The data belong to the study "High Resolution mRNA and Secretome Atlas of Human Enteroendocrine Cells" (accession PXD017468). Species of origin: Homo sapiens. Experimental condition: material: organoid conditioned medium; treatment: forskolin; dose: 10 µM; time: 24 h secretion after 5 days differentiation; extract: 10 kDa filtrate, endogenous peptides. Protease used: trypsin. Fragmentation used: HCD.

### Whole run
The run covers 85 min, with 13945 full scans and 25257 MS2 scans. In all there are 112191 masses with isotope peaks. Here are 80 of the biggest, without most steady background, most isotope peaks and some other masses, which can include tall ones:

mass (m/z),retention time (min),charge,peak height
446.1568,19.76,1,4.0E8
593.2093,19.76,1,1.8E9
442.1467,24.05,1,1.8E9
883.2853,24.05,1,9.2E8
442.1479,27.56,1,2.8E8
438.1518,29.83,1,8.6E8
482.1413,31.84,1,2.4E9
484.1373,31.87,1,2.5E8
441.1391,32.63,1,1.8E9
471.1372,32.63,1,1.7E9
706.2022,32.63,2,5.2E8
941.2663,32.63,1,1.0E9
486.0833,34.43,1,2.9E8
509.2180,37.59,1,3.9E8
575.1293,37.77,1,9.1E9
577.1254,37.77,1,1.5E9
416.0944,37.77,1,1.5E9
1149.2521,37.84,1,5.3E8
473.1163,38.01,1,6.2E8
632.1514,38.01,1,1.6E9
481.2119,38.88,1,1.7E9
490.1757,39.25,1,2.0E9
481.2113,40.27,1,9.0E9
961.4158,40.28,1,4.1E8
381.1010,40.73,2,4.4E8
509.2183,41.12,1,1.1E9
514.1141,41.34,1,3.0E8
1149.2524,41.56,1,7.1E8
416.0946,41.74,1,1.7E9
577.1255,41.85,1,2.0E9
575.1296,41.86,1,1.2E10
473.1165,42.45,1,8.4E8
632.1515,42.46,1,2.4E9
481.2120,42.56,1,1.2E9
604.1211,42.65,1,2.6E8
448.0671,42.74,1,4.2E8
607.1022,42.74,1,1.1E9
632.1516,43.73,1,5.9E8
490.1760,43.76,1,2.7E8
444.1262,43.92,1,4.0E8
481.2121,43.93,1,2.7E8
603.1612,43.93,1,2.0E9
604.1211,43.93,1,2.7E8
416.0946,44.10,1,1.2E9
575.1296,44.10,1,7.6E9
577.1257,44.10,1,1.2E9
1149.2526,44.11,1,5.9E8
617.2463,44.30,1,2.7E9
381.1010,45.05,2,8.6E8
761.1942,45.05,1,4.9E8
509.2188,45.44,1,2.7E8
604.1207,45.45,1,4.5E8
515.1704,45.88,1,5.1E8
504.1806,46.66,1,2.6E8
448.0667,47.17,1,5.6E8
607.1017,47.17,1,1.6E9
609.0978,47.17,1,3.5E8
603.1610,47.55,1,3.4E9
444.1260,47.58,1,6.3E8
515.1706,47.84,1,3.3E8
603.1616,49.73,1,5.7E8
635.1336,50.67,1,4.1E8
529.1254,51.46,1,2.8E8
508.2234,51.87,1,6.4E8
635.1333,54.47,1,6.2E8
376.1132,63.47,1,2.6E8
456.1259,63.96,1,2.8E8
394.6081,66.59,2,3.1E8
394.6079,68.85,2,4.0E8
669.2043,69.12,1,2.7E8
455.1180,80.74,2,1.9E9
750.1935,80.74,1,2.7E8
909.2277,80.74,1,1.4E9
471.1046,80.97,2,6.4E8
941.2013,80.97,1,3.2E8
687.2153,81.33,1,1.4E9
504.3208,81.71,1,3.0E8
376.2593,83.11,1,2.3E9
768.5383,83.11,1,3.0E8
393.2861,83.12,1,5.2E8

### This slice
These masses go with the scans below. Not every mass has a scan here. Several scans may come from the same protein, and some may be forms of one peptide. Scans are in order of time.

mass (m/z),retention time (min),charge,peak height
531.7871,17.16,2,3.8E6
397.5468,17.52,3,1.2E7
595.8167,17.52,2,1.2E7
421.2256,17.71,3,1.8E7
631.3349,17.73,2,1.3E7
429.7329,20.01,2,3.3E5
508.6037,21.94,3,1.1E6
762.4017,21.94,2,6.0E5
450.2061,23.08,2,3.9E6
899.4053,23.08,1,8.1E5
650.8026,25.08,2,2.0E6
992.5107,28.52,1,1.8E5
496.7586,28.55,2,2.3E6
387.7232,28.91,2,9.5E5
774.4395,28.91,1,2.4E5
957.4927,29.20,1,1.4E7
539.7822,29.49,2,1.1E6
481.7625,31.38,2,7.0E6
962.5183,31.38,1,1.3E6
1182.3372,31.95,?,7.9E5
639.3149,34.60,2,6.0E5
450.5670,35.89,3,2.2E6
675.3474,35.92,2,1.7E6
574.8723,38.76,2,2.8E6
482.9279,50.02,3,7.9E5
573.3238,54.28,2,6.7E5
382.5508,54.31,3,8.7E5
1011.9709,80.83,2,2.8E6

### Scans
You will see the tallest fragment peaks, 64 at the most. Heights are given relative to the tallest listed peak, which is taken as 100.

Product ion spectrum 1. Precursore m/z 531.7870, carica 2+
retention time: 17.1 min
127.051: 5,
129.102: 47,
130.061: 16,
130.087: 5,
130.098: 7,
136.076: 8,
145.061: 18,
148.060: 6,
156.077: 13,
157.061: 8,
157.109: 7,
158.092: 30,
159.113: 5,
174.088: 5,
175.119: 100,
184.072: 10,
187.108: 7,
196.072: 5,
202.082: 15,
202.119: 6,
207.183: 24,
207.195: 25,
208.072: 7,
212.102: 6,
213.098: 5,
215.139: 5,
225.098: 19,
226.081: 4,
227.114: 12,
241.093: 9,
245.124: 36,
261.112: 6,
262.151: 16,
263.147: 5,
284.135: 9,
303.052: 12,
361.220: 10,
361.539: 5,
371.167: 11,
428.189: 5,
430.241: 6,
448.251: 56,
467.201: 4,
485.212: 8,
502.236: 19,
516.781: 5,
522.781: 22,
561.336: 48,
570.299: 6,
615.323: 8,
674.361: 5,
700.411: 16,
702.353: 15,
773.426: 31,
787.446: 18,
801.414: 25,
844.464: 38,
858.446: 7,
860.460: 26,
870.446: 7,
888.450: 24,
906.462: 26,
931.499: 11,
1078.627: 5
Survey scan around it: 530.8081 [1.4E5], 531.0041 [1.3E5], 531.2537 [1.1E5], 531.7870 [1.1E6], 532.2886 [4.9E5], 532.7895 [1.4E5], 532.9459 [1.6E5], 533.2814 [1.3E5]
Interpretation: GGSGSRISVSR
Certainty: confident, 99%
Marked peaks: GS-H2O internal 127.051, GS internal 145.061, y1-H2O 157.109, y1-NH3 158.092, SV-CO internal 159.113, a3 174.088, y1 175.119, b3-H2O 184.072, SV internal 187.108, b3 202.082, b4-H2O 241.093, y2-NH3 245.124, y2 262.151, y3 361.220, y4-H2O 430.241, y4 448.251, b6-NH3 485.212, b6 502.236, prec-H2O 2+ 522.781, y5 561.336, b7 615.323, a8 674.361, y6-NH3 700.411, b8 702.353, a9 773.426, y7-NH3 787.446, b9 801.414, y8-NH3 844.464, a10 860.460, b10-H2O 870.446, b10 888.450, y9-NH3 931.499

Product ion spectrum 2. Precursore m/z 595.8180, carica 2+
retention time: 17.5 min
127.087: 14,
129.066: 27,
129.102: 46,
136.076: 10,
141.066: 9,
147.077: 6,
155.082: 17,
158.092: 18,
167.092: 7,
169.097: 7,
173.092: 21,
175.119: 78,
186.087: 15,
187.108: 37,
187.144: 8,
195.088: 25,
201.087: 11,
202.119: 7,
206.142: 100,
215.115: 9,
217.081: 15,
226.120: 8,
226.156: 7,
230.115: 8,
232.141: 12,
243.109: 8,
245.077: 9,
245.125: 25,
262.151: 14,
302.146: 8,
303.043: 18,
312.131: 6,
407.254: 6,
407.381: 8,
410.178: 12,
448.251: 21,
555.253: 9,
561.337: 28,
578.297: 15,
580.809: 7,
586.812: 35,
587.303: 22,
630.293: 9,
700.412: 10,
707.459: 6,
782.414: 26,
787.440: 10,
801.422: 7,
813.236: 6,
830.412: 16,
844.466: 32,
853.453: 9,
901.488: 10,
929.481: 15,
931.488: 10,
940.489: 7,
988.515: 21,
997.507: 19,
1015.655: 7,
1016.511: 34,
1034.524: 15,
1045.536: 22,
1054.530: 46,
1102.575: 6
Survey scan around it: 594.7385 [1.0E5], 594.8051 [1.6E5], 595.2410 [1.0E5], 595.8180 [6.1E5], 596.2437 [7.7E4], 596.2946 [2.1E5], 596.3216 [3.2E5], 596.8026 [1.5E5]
Relative to scan 1, the neutral mass is about 128.06 Da heavier. Recurring here: scan 1's y1, y2, y4 and y5. Shifted by that mass: that scan's b6 to 630.293 (b8 here), b8 to 830.412 (b10 here), b9 to 929.481 (b11 here), b10 to 1016.511 (b12 here).
Interpretation: GAGGSGSRISVSR
Certainty: confident, 99%
Marked peaks: b2 129.066, a3 158.092, SV-H2O internal 169.097, y1 175.119, b3 186.087, SV internal 187.108, a4 215.115, b4 243.109, y2-NH3 245.125, y2 262.151, b5-H2O 312.131, y4 448.251, y5 561.337, prec-H2O 2+ 586.812, prec-NH3 2+ 587.303, b8 630.293, y6-NH3 700.412, y7-NH3 787.440, b10 830.412, y8-NH3 844.466, a11 901.488, b11 929.481, y9-NH3 931.488, y10-NH3 988.515, b12 1016.511, y11-NH3 1045.536

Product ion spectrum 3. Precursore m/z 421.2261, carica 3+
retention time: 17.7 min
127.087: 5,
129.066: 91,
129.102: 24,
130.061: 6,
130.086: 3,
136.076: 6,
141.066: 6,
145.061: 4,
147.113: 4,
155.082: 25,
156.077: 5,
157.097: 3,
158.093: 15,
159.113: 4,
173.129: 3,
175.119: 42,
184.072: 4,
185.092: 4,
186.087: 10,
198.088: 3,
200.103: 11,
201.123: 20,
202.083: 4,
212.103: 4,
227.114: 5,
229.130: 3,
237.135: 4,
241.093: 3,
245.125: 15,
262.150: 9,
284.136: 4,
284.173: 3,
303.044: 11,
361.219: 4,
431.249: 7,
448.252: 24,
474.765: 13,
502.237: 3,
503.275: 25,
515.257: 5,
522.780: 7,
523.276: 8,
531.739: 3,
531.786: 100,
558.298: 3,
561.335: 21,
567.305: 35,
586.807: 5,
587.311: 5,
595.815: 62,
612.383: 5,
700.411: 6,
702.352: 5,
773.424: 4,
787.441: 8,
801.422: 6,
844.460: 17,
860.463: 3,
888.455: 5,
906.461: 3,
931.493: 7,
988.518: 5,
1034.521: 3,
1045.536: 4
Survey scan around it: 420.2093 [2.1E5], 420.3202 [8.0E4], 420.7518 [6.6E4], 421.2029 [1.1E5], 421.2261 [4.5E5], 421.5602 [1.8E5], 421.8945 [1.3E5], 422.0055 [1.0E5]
Compared with scan 2, this peptide measures about 71.04 Da heavier. The peaks in common include that scan's y1, y2, y4 and y5. Shifted by that mass: scan 2's b2 to 200.103 (b3 here).
Interpretation: AGAGGSGSRISVSR
Certainty: confident, 99%
Marked peaks: b2 129.066, GS internal 145.061, y1-NH3 158.093, IS-CO internal 173.129, y1 175.119, GGS-H2O internal 184.072, GAG internal 186.087, b3 200.103, IS internal 201.123, GGS internal 202.083, y2-NH3 245.125, y2 262.150, y3 361.219, y8 2+ 431.249, y4 448.252, y9 2+ 474.765, y10 2+ 503.275, y11-H2O 2+ 522.780, y11-NH3 2+ 523.276, y11 2+ 531.786, y12-H2O 2+ 558.298, y5 561.335, y12 2+ 567.305, y13-H2O 2+ 586.807, y13-H2O 2+ isotope 587.311, y13 2+ 595.815, y6-NH3 700.411, y7-NH3 787.441, y8-NH3 844.460, y9-NH3 931.493, y10-NH3 988.518, y11-NH3 1045.536

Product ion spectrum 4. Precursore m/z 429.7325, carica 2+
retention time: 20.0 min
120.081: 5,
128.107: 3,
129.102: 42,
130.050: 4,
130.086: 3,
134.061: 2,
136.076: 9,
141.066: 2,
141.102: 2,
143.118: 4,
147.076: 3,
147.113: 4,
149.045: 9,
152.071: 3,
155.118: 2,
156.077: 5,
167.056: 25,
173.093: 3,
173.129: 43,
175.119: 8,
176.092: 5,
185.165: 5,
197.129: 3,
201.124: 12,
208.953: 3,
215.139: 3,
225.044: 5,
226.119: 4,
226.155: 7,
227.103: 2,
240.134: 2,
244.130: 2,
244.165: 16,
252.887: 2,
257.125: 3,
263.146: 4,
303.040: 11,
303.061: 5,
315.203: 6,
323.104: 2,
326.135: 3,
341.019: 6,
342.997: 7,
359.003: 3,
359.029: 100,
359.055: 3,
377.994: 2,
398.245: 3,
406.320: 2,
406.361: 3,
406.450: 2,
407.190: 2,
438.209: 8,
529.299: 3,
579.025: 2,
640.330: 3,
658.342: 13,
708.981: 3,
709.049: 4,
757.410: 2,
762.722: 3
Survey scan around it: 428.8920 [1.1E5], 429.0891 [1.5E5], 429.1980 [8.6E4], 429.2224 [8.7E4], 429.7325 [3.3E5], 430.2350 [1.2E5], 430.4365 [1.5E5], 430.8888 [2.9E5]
Interpretation: TVEVDAPK
Certainty: confident, 99%
Marked peaks: y1-H2O 129.102, y1-NH3 130.086, y1 147.113, a2 173.129, b2 201.124, y2-H2O 226.155, y2 244.165, y3 315.203, y5 529.299, y6-H2O 640.330, y6 658.342, y7 757.410

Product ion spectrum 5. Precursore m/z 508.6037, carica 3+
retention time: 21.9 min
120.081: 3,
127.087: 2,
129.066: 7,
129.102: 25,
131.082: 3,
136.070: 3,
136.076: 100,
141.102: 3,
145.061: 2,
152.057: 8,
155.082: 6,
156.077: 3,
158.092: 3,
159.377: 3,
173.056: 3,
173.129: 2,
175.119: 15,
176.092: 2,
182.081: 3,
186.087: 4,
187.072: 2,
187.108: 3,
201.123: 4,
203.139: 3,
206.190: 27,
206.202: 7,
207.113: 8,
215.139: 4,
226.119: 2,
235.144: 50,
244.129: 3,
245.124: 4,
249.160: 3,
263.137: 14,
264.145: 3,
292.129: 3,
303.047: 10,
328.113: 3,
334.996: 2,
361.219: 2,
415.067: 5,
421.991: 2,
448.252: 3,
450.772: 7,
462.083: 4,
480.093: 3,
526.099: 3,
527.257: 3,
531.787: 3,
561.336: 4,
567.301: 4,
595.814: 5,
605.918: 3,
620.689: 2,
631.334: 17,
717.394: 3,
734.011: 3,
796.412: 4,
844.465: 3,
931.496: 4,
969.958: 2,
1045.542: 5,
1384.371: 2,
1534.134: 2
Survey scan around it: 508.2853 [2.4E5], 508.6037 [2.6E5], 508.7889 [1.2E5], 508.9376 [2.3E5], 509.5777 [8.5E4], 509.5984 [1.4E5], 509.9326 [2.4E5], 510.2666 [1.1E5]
Relative to scan 3, the neutral mass is about 262.13 Da heavier. Recurring here: that scan's y1, y3, y4, y5, y11 2+, y12 2+ and y13 2+.
Interpretation: VYAGAGGSGSRISVSR
Certainty: confident, 99%
Marked peaks: AG internal 129.066, Y immonium 136.076, GS internal 145.061, y1-NH3 158.092, IS-CO internal 173.129, y1 175.119, GAG internal 186.087, SV internal 187.108, IS internal 201.123, a2 235.144, b2 263.137, YAG internal 292.129, y3 361.219, y4 448.252, y11 2+ 531.787, y5 561.336, y12 2+ 567.301, y13 2+ 595.814, y14 2+ 631.334, y8-NH3 844.465, y9-NH3 931.496, y11-NH3 1045.542

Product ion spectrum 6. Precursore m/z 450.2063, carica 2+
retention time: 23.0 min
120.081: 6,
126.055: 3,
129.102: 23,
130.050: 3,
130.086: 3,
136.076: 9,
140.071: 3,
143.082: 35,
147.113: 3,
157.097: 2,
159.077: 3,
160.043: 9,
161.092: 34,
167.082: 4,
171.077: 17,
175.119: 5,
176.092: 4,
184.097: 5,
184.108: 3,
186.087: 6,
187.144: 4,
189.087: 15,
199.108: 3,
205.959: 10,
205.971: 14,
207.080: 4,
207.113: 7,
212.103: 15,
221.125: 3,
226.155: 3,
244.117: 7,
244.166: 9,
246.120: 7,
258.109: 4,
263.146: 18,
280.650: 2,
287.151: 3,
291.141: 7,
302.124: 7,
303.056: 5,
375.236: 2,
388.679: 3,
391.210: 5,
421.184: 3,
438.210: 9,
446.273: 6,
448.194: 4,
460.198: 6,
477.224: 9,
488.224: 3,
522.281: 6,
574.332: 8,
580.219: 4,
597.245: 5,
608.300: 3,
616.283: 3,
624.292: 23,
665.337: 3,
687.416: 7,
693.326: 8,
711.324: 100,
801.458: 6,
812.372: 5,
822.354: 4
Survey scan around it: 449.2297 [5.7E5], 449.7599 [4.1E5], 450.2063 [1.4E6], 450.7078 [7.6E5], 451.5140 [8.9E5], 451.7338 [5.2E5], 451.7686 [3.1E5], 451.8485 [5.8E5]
Interpretation: STSFRGGMG
Certainty: confident, 99%
Marked peaks: F immonium 120.081, a2 161.092, b2-H2O 171.077, b2 189.087, y2 207.080, b3-H2O 258.109, SFR internal 391.210, y5-NH3 460.198, y5 477.224, y6 624.292, a7 665.337, b7 693.326, y7 711.324, y8 812.372

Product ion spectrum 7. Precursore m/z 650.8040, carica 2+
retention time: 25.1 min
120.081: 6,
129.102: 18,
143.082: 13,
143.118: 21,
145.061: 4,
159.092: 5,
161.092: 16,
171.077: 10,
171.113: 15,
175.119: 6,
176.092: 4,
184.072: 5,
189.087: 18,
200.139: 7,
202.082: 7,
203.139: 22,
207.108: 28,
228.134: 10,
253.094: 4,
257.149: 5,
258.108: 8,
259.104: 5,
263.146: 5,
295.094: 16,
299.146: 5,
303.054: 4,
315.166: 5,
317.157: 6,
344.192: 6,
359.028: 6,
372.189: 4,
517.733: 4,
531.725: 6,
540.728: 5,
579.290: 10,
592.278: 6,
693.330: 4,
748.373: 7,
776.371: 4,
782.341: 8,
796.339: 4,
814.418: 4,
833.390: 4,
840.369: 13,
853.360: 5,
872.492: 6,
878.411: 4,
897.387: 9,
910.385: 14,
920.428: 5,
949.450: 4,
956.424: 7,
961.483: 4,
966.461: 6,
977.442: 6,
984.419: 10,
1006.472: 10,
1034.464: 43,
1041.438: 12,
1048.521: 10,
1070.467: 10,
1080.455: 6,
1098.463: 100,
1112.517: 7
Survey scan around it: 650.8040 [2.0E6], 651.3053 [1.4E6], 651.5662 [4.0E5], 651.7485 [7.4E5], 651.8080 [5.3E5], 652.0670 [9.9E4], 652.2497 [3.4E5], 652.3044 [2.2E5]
Compared with scan 6, this peptide measures about 401.20 Da heavier. The peaks in common include scan 6's b2 and b7. Moved by the same mass: scan 6's y5 to 878.411 (y10 here), y7 to 1112.517 (y12 here).
Interpretation: STSFRGGM(ox)GSGGLA
Certainty: confident, 99%
Marked peaks: F immonium 120.081, GL-CO internal 143.118, GS internal 145.061, a2 161.092, b2-H2O 171.077, GL internal 171.113, GSG-H2O internal 184.072, b2 189.087, GSG internal 202.082, y2 203.139, GGL internal 228.134, b3-H2O 258.108, GSGG internal 259.104, SGGL internal 315.166, b12-H2O 2+ 540.728, b5 579.290, b7 693.330, b8-CH4SO 776.371, y10-CH4SO 814.418, b9-CH4SO 833.390, b8 840.369, y10 878.411, b9 897.387, b10-CH4SO 920.428, a10 956.424, y11-CH4SO 961.483, b11-CH4SO 977.442, b10 984.419, b12-CH4SO 1034.464, b11 1041.438, y12-CH4SO 1048.521, a12 1070.467, b12-H2O 1080.455, b12 1098.463, y12 1112.517

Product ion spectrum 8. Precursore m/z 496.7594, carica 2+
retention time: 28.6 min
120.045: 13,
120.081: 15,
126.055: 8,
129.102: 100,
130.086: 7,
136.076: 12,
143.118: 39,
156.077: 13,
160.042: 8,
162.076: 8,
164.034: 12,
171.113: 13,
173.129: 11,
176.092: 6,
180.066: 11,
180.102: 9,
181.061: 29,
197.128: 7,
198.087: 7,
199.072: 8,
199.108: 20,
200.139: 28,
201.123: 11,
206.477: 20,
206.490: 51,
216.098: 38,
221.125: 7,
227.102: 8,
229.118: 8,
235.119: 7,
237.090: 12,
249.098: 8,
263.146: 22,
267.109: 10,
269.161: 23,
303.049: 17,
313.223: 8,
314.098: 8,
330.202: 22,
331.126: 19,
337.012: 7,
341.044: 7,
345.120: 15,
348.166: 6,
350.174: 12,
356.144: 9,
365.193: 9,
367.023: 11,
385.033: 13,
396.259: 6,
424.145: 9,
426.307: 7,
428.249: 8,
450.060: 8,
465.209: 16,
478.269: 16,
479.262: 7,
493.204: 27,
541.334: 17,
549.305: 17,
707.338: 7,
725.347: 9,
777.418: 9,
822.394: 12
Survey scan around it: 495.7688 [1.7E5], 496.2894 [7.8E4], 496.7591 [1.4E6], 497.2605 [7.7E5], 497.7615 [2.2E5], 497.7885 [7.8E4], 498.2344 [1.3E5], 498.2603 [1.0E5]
Interpretation: SQDLAKIM(ox)A
Certainty: confident, 99%
Marked peaks: b2-H2O 198.087, b2-NH3 199.072, b2 216.098, y2 237.090, b3-NH3 314.098, b3 331.126, y3 350.174, y4 478.269, y5 549.305, y7 777.418

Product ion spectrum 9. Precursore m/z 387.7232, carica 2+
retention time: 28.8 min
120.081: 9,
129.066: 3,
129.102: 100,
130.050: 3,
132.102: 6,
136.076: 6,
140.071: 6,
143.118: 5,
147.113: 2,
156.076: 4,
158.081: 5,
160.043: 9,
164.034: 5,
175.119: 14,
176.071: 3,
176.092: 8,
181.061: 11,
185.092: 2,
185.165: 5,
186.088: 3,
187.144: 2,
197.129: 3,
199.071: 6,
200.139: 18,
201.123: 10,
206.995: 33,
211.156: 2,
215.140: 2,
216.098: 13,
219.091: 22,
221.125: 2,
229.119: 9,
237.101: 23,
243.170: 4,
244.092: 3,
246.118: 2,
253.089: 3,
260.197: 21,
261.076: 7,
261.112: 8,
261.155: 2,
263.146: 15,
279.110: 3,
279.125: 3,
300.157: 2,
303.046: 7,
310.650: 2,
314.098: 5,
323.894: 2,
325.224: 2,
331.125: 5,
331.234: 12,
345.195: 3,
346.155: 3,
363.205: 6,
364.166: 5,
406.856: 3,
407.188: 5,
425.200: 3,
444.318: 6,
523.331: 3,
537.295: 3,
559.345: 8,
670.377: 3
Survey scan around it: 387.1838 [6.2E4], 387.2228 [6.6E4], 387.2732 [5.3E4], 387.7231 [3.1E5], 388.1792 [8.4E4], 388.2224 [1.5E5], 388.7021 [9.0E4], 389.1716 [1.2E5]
Against scan 8, this peptide measures about 218.07 Da lighter. Shared peaks include scan 8's b2 and b3. Moved by the same mass: that scan's y3 to 132.102 (y1 here), y4 to 260.197 (y2 here), y5 to 331.234 (y3 here), y7 to 559.345 (y5 here).
Interpretation: SQDLAKI
Certainty: confident, 98%
Marked peaks: y1 132.102, b2-NH3 199.071, b2 216.098, y2-NH3 243.170, y2 260.197, b3-NH3 314.098, b3 331.125, y3 331.234, y4 444.318, y5 559.345, y6-NH3 670.377

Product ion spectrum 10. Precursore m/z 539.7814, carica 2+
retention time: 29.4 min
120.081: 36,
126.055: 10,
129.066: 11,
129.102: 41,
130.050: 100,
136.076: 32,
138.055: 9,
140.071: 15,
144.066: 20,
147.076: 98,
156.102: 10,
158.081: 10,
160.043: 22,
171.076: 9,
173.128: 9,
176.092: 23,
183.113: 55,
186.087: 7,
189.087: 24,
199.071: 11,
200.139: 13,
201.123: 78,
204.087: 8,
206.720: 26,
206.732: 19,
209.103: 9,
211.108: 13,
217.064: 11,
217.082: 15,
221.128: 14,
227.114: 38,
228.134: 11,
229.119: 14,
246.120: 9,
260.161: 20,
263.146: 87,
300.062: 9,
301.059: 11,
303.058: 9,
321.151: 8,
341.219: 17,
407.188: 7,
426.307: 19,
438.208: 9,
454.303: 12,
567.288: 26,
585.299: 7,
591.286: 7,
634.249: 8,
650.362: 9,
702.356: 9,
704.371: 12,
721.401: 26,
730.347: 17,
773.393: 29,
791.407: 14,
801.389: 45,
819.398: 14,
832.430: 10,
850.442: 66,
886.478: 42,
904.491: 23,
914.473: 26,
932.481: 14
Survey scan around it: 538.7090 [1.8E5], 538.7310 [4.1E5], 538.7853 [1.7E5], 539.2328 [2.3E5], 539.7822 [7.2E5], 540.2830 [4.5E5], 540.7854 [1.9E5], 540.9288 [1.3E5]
Interpretation: EVEARYALQ
Certainty: confident, 99%
Marked peaks: y1-H2O 129.066, y1-NH3 130.050, Y immonium 136.076, y1 147.076, a2 201.123, b2-H2O 211.108, b2 229.119, y2 260.161, b5-H2O 567.288, b5 585.299, y5 650.362, y6-NH3 704.371, y6 721.401, b6-H2O 730.347, a7 791.407, b7-H2O 801.389, b7 819.398, y7-H2O 832.430, y7 850.442, a8 904.491, b8-H2O 914.473, b8 932.481

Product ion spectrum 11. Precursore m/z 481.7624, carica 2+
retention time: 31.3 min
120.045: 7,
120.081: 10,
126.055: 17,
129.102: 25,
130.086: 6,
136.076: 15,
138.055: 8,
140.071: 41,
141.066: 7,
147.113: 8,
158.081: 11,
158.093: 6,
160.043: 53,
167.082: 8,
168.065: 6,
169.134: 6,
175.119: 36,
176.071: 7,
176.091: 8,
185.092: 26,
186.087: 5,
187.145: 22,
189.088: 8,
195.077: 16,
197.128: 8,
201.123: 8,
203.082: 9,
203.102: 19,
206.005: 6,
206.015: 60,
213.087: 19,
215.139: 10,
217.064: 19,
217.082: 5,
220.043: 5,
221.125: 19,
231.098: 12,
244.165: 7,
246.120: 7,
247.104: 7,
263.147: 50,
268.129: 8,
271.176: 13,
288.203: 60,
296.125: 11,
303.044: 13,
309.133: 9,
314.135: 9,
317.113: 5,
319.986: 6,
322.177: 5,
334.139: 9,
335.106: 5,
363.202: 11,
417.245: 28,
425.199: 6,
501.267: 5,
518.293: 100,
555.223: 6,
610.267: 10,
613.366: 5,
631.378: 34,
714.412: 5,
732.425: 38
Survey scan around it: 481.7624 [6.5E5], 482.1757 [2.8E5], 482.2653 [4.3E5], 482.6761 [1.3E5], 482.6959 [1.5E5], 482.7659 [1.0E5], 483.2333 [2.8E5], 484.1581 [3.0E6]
Interpretation: ETTLTELR
Certainty: confident, 99%
Marked peaks: y1-NH3 158.093, y1 175.119, a2 203.102, b2-H2O 213.087, b2 231.098, y2-NH3 271.176, y2 288.203, b3-H2O 314.135, y3 417.245, y4-NH3 501.267, y4 518.293, y5-H2O 613.366, y5 631.378, y6-H2O 714.412, y6 732.425

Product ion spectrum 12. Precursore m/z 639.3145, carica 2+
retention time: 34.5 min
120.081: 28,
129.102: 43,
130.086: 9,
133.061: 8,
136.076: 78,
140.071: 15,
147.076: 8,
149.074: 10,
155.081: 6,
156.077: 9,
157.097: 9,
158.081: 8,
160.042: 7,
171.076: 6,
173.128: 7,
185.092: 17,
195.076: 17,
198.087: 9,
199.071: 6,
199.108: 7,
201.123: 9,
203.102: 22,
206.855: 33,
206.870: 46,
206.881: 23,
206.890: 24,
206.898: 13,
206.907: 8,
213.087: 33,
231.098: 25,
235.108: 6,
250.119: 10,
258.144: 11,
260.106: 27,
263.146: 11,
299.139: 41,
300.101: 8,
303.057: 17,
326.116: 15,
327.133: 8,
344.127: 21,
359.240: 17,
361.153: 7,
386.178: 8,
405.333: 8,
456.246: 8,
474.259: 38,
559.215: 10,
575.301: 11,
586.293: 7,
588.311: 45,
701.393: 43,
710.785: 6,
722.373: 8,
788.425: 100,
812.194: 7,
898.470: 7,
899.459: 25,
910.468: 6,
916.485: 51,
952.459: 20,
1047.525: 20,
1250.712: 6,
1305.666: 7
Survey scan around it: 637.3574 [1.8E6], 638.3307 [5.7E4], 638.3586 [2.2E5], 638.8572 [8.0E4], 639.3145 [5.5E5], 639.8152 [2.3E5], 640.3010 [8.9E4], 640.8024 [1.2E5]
Interpretation: ETMQSLNDRLA
Certainty: confident, 99%
Marked peaks: a2 203.102, b2-H2O 213.087, b2 231.098, b3-H2O 344.127, y3 359.240, TMQ internal 361.153, NDR internal 386.178, b5-H2O 559.215, y5 588.311, y6 701.393, y7 788.425, y8-H2O 898.470, y8-NH3 899.459, y8 916.485, y9 1047.525

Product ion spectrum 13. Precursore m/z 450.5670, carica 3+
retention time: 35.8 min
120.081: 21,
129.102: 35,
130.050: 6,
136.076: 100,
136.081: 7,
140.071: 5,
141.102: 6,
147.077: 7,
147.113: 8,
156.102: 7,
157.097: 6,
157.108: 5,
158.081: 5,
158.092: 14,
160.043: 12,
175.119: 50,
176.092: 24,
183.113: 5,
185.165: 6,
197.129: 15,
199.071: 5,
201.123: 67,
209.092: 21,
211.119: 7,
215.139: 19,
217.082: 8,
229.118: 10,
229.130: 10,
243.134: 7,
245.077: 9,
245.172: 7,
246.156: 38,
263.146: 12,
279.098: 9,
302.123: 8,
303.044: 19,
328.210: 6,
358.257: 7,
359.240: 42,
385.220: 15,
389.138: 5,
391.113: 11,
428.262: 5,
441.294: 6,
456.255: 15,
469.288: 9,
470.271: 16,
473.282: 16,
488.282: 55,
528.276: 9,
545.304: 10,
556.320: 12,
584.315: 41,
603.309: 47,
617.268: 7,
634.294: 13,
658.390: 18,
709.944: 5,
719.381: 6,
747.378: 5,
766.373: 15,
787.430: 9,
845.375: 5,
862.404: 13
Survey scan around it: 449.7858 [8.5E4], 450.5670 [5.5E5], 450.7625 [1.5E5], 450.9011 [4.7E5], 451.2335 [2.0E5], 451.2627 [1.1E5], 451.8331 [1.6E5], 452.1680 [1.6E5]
Interpretation: DIRAQYDELAR
Certainty: confident, 99%
Marked peaks: Y immonium 136.076, y1-H2O 157.108, y1-NH3 158.092, y1 175.119, a2 201.123, EL-CO internal 215.139, DE-CO internal 217.082, b2 229.118, y2-NH3 229.130, EL internal 243.134, DE internal 245.077, y2 246.156, YD internal 279.098, y3 359.240, b3 385.220, a4 428.262, b4 456.255, IRAQ internal 469.288, y4-H2O 470.271, y4 488.282, a5 556.320, b5 584.315, y5 603.309, a6 719.381, b6 747.378, y6 766.373, b7-NH3 845.375, b7 862.404

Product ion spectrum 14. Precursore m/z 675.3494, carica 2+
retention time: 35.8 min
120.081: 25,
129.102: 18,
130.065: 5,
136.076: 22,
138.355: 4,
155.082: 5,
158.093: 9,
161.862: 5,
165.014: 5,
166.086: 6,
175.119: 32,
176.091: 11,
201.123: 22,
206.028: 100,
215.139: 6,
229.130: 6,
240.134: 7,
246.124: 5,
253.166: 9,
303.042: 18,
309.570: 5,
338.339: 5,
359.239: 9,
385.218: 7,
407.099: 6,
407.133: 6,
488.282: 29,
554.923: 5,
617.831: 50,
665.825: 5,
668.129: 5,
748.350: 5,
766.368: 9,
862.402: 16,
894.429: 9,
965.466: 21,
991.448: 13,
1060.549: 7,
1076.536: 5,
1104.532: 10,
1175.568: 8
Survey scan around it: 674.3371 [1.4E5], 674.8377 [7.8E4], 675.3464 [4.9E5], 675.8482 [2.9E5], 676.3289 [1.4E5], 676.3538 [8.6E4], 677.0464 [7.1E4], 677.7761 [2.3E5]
The same neutral mass as scan 13, at another charge and at about the same time. The peaks in common include scan 13's b3, b7, y1, y3, y4 and y6.
Interpretation: DIRAQYDELAR
Certainty: confident, 99%
Marked peaks: Y immonium 136.076, y1-NH3 158.093, y1 175.119, a2 201.123, y2-NH3 229.130, y3 359.239, b3 385.218, y4 488.282, y10 2+ 617.831, y6 766.368, b7 862.402, y7 894.429, y8 965.466, b8 991.448, a9 1076.536, b9 1104.532, b10 1175.568

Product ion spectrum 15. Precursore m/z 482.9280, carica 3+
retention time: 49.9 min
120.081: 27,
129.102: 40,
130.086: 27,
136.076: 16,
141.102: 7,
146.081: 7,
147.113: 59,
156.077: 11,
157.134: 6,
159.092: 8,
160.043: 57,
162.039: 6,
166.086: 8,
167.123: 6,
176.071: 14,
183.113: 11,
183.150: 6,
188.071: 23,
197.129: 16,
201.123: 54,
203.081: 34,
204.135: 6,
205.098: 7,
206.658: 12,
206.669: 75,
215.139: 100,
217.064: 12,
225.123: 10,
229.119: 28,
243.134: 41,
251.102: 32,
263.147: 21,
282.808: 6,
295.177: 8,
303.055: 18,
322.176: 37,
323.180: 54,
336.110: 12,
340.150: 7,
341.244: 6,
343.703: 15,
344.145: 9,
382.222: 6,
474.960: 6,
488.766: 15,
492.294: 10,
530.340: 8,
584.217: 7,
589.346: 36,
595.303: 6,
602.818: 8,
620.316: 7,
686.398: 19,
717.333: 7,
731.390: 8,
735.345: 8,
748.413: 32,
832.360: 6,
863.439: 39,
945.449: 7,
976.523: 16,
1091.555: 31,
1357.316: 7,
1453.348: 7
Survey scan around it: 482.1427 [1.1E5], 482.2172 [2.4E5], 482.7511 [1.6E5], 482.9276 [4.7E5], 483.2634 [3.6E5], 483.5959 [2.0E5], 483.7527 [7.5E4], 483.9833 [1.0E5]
Interpretation: LEIDLDSMRNLK
Certainty: confident, 99%
Marked peaks: y1-H2O 129.102, y1-NH3 130.086, y1 147.113, a2 215.139, b2-H2O 225.123, b2 243.134, DLD internal 344.145, y8 2+ 488.766, y4 530.340, y10 2+ 602.818, y6-NH3 731.390, y6 748.413, y7 863.439, y8 976.523, y9 1091.555

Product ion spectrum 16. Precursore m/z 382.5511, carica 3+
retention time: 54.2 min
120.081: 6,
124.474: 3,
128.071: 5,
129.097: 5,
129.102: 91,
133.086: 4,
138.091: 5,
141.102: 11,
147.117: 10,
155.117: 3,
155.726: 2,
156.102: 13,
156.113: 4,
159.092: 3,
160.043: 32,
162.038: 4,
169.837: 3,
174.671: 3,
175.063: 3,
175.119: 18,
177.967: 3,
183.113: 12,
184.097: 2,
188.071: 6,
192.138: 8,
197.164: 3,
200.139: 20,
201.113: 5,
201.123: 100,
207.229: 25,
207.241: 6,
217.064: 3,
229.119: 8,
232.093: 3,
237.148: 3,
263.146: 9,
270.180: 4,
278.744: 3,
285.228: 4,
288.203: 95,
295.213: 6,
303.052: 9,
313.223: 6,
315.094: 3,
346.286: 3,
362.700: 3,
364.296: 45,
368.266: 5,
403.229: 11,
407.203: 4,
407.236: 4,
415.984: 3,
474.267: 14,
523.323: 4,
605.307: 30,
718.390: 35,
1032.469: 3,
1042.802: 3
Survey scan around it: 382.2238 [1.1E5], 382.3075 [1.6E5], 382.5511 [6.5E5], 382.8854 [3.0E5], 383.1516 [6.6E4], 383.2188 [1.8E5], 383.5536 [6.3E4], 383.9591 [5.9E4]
Interpretation: DLAKIMADIR
Certainty: confident, 99%
Marked peaks: y1 175.119, AK internal 200.139, a2 201.123, b2 229.119, y2 288.203, LAK internal 313.223, y3 403.229, y4 474.267, b5-H2O 523.323, y5 605.307, y6 718.390

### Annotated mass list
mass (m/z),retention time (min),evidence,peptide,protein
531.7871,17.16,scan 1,GGSGSRISVSR,KRT18 (or a close relative)
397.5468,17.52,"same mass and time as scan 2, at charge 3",GAGGSGSRISVSR,KRT18 (or a close relative)
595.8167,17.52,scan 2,GAGGSGSRISVSR,KRT18 (or a close relative)
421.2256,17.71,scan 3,AGAGGSGSRISVSR,KRT18 (or a close relative)
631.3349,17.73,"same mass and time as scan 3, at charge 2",AGAGGSGSRISVSR,KRT18 (or a close relative)
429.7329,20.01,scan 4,TVEVDAPK,KRT18 (or a close relative)
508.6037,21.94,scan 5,VYAGAGGSGSRISVSR,KRT18 (or a close relative)
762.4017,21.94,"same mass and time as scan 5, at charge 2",VYAGAGGSGSRISVSR,KRT18 (or a close relative)
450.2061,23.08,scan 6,STSFRGGMG,KRT18 (or a close relative)
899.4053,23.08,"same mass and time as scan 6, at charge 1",STSFRGGMG,KRT18 (or a close relative)
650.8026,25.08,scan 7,STSFRGGM(ox)GSGGLA,KRT18 (or a close relative)
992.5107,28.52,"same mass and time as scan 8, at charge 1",SQDLAKIM(ox)A,KRT18 (or a close relative)
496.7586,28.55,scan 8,SQDLAKIM(ox)A,KRT18 (or a close relative)
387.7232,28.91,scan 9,SQDLAKI,KRT18 (or a close relative)
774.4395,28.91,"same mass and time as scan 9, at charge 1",SQDLAKI,KRT18 (or a close relative)
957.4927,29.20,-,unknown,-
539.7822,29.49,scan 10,EVEARYALQ,KRT18 (or a close relative)
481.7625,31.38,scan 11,ETTLTELR,KRT18 (or a close relative)
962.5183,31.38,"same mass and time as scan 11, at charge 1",ETTLTELR,KRT18 (or a close relative)
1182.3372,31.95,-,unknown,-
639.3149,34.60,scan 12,ETMQSLNDRLA,KRT18 (or a close relative)
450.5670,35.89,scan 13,DIRAQYDELAR,KRT18 (or a close relative)
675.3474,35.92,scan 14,DIRAQYDELAR,KRT18 (or a close relative)
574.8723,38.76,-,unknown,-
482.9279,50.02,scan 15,LEIDLDSMRNLK,KRT18 (or a close relative)
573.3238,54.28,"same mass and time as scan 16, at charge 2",DLAKIMADIR,KRT18 (or a close relative)
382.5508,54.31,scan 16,DLAKIMADIR,KRT18 (or a close relative)
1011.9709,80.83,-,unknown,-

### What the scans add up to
- Scans 1, 2, 3, 4, 5, 6, 7, 8, 9, 10, 11, 12, 13, 14, 15 and 16: 15 peptides of Keratin, type I cytoskeletal 18 (KRT18, P05783). These scans cover residues 35-64, 82-92, 234-261, 293-300, 306-317 and 326-334 of its 430 residues. 1 of the peptides could also come from a close relative.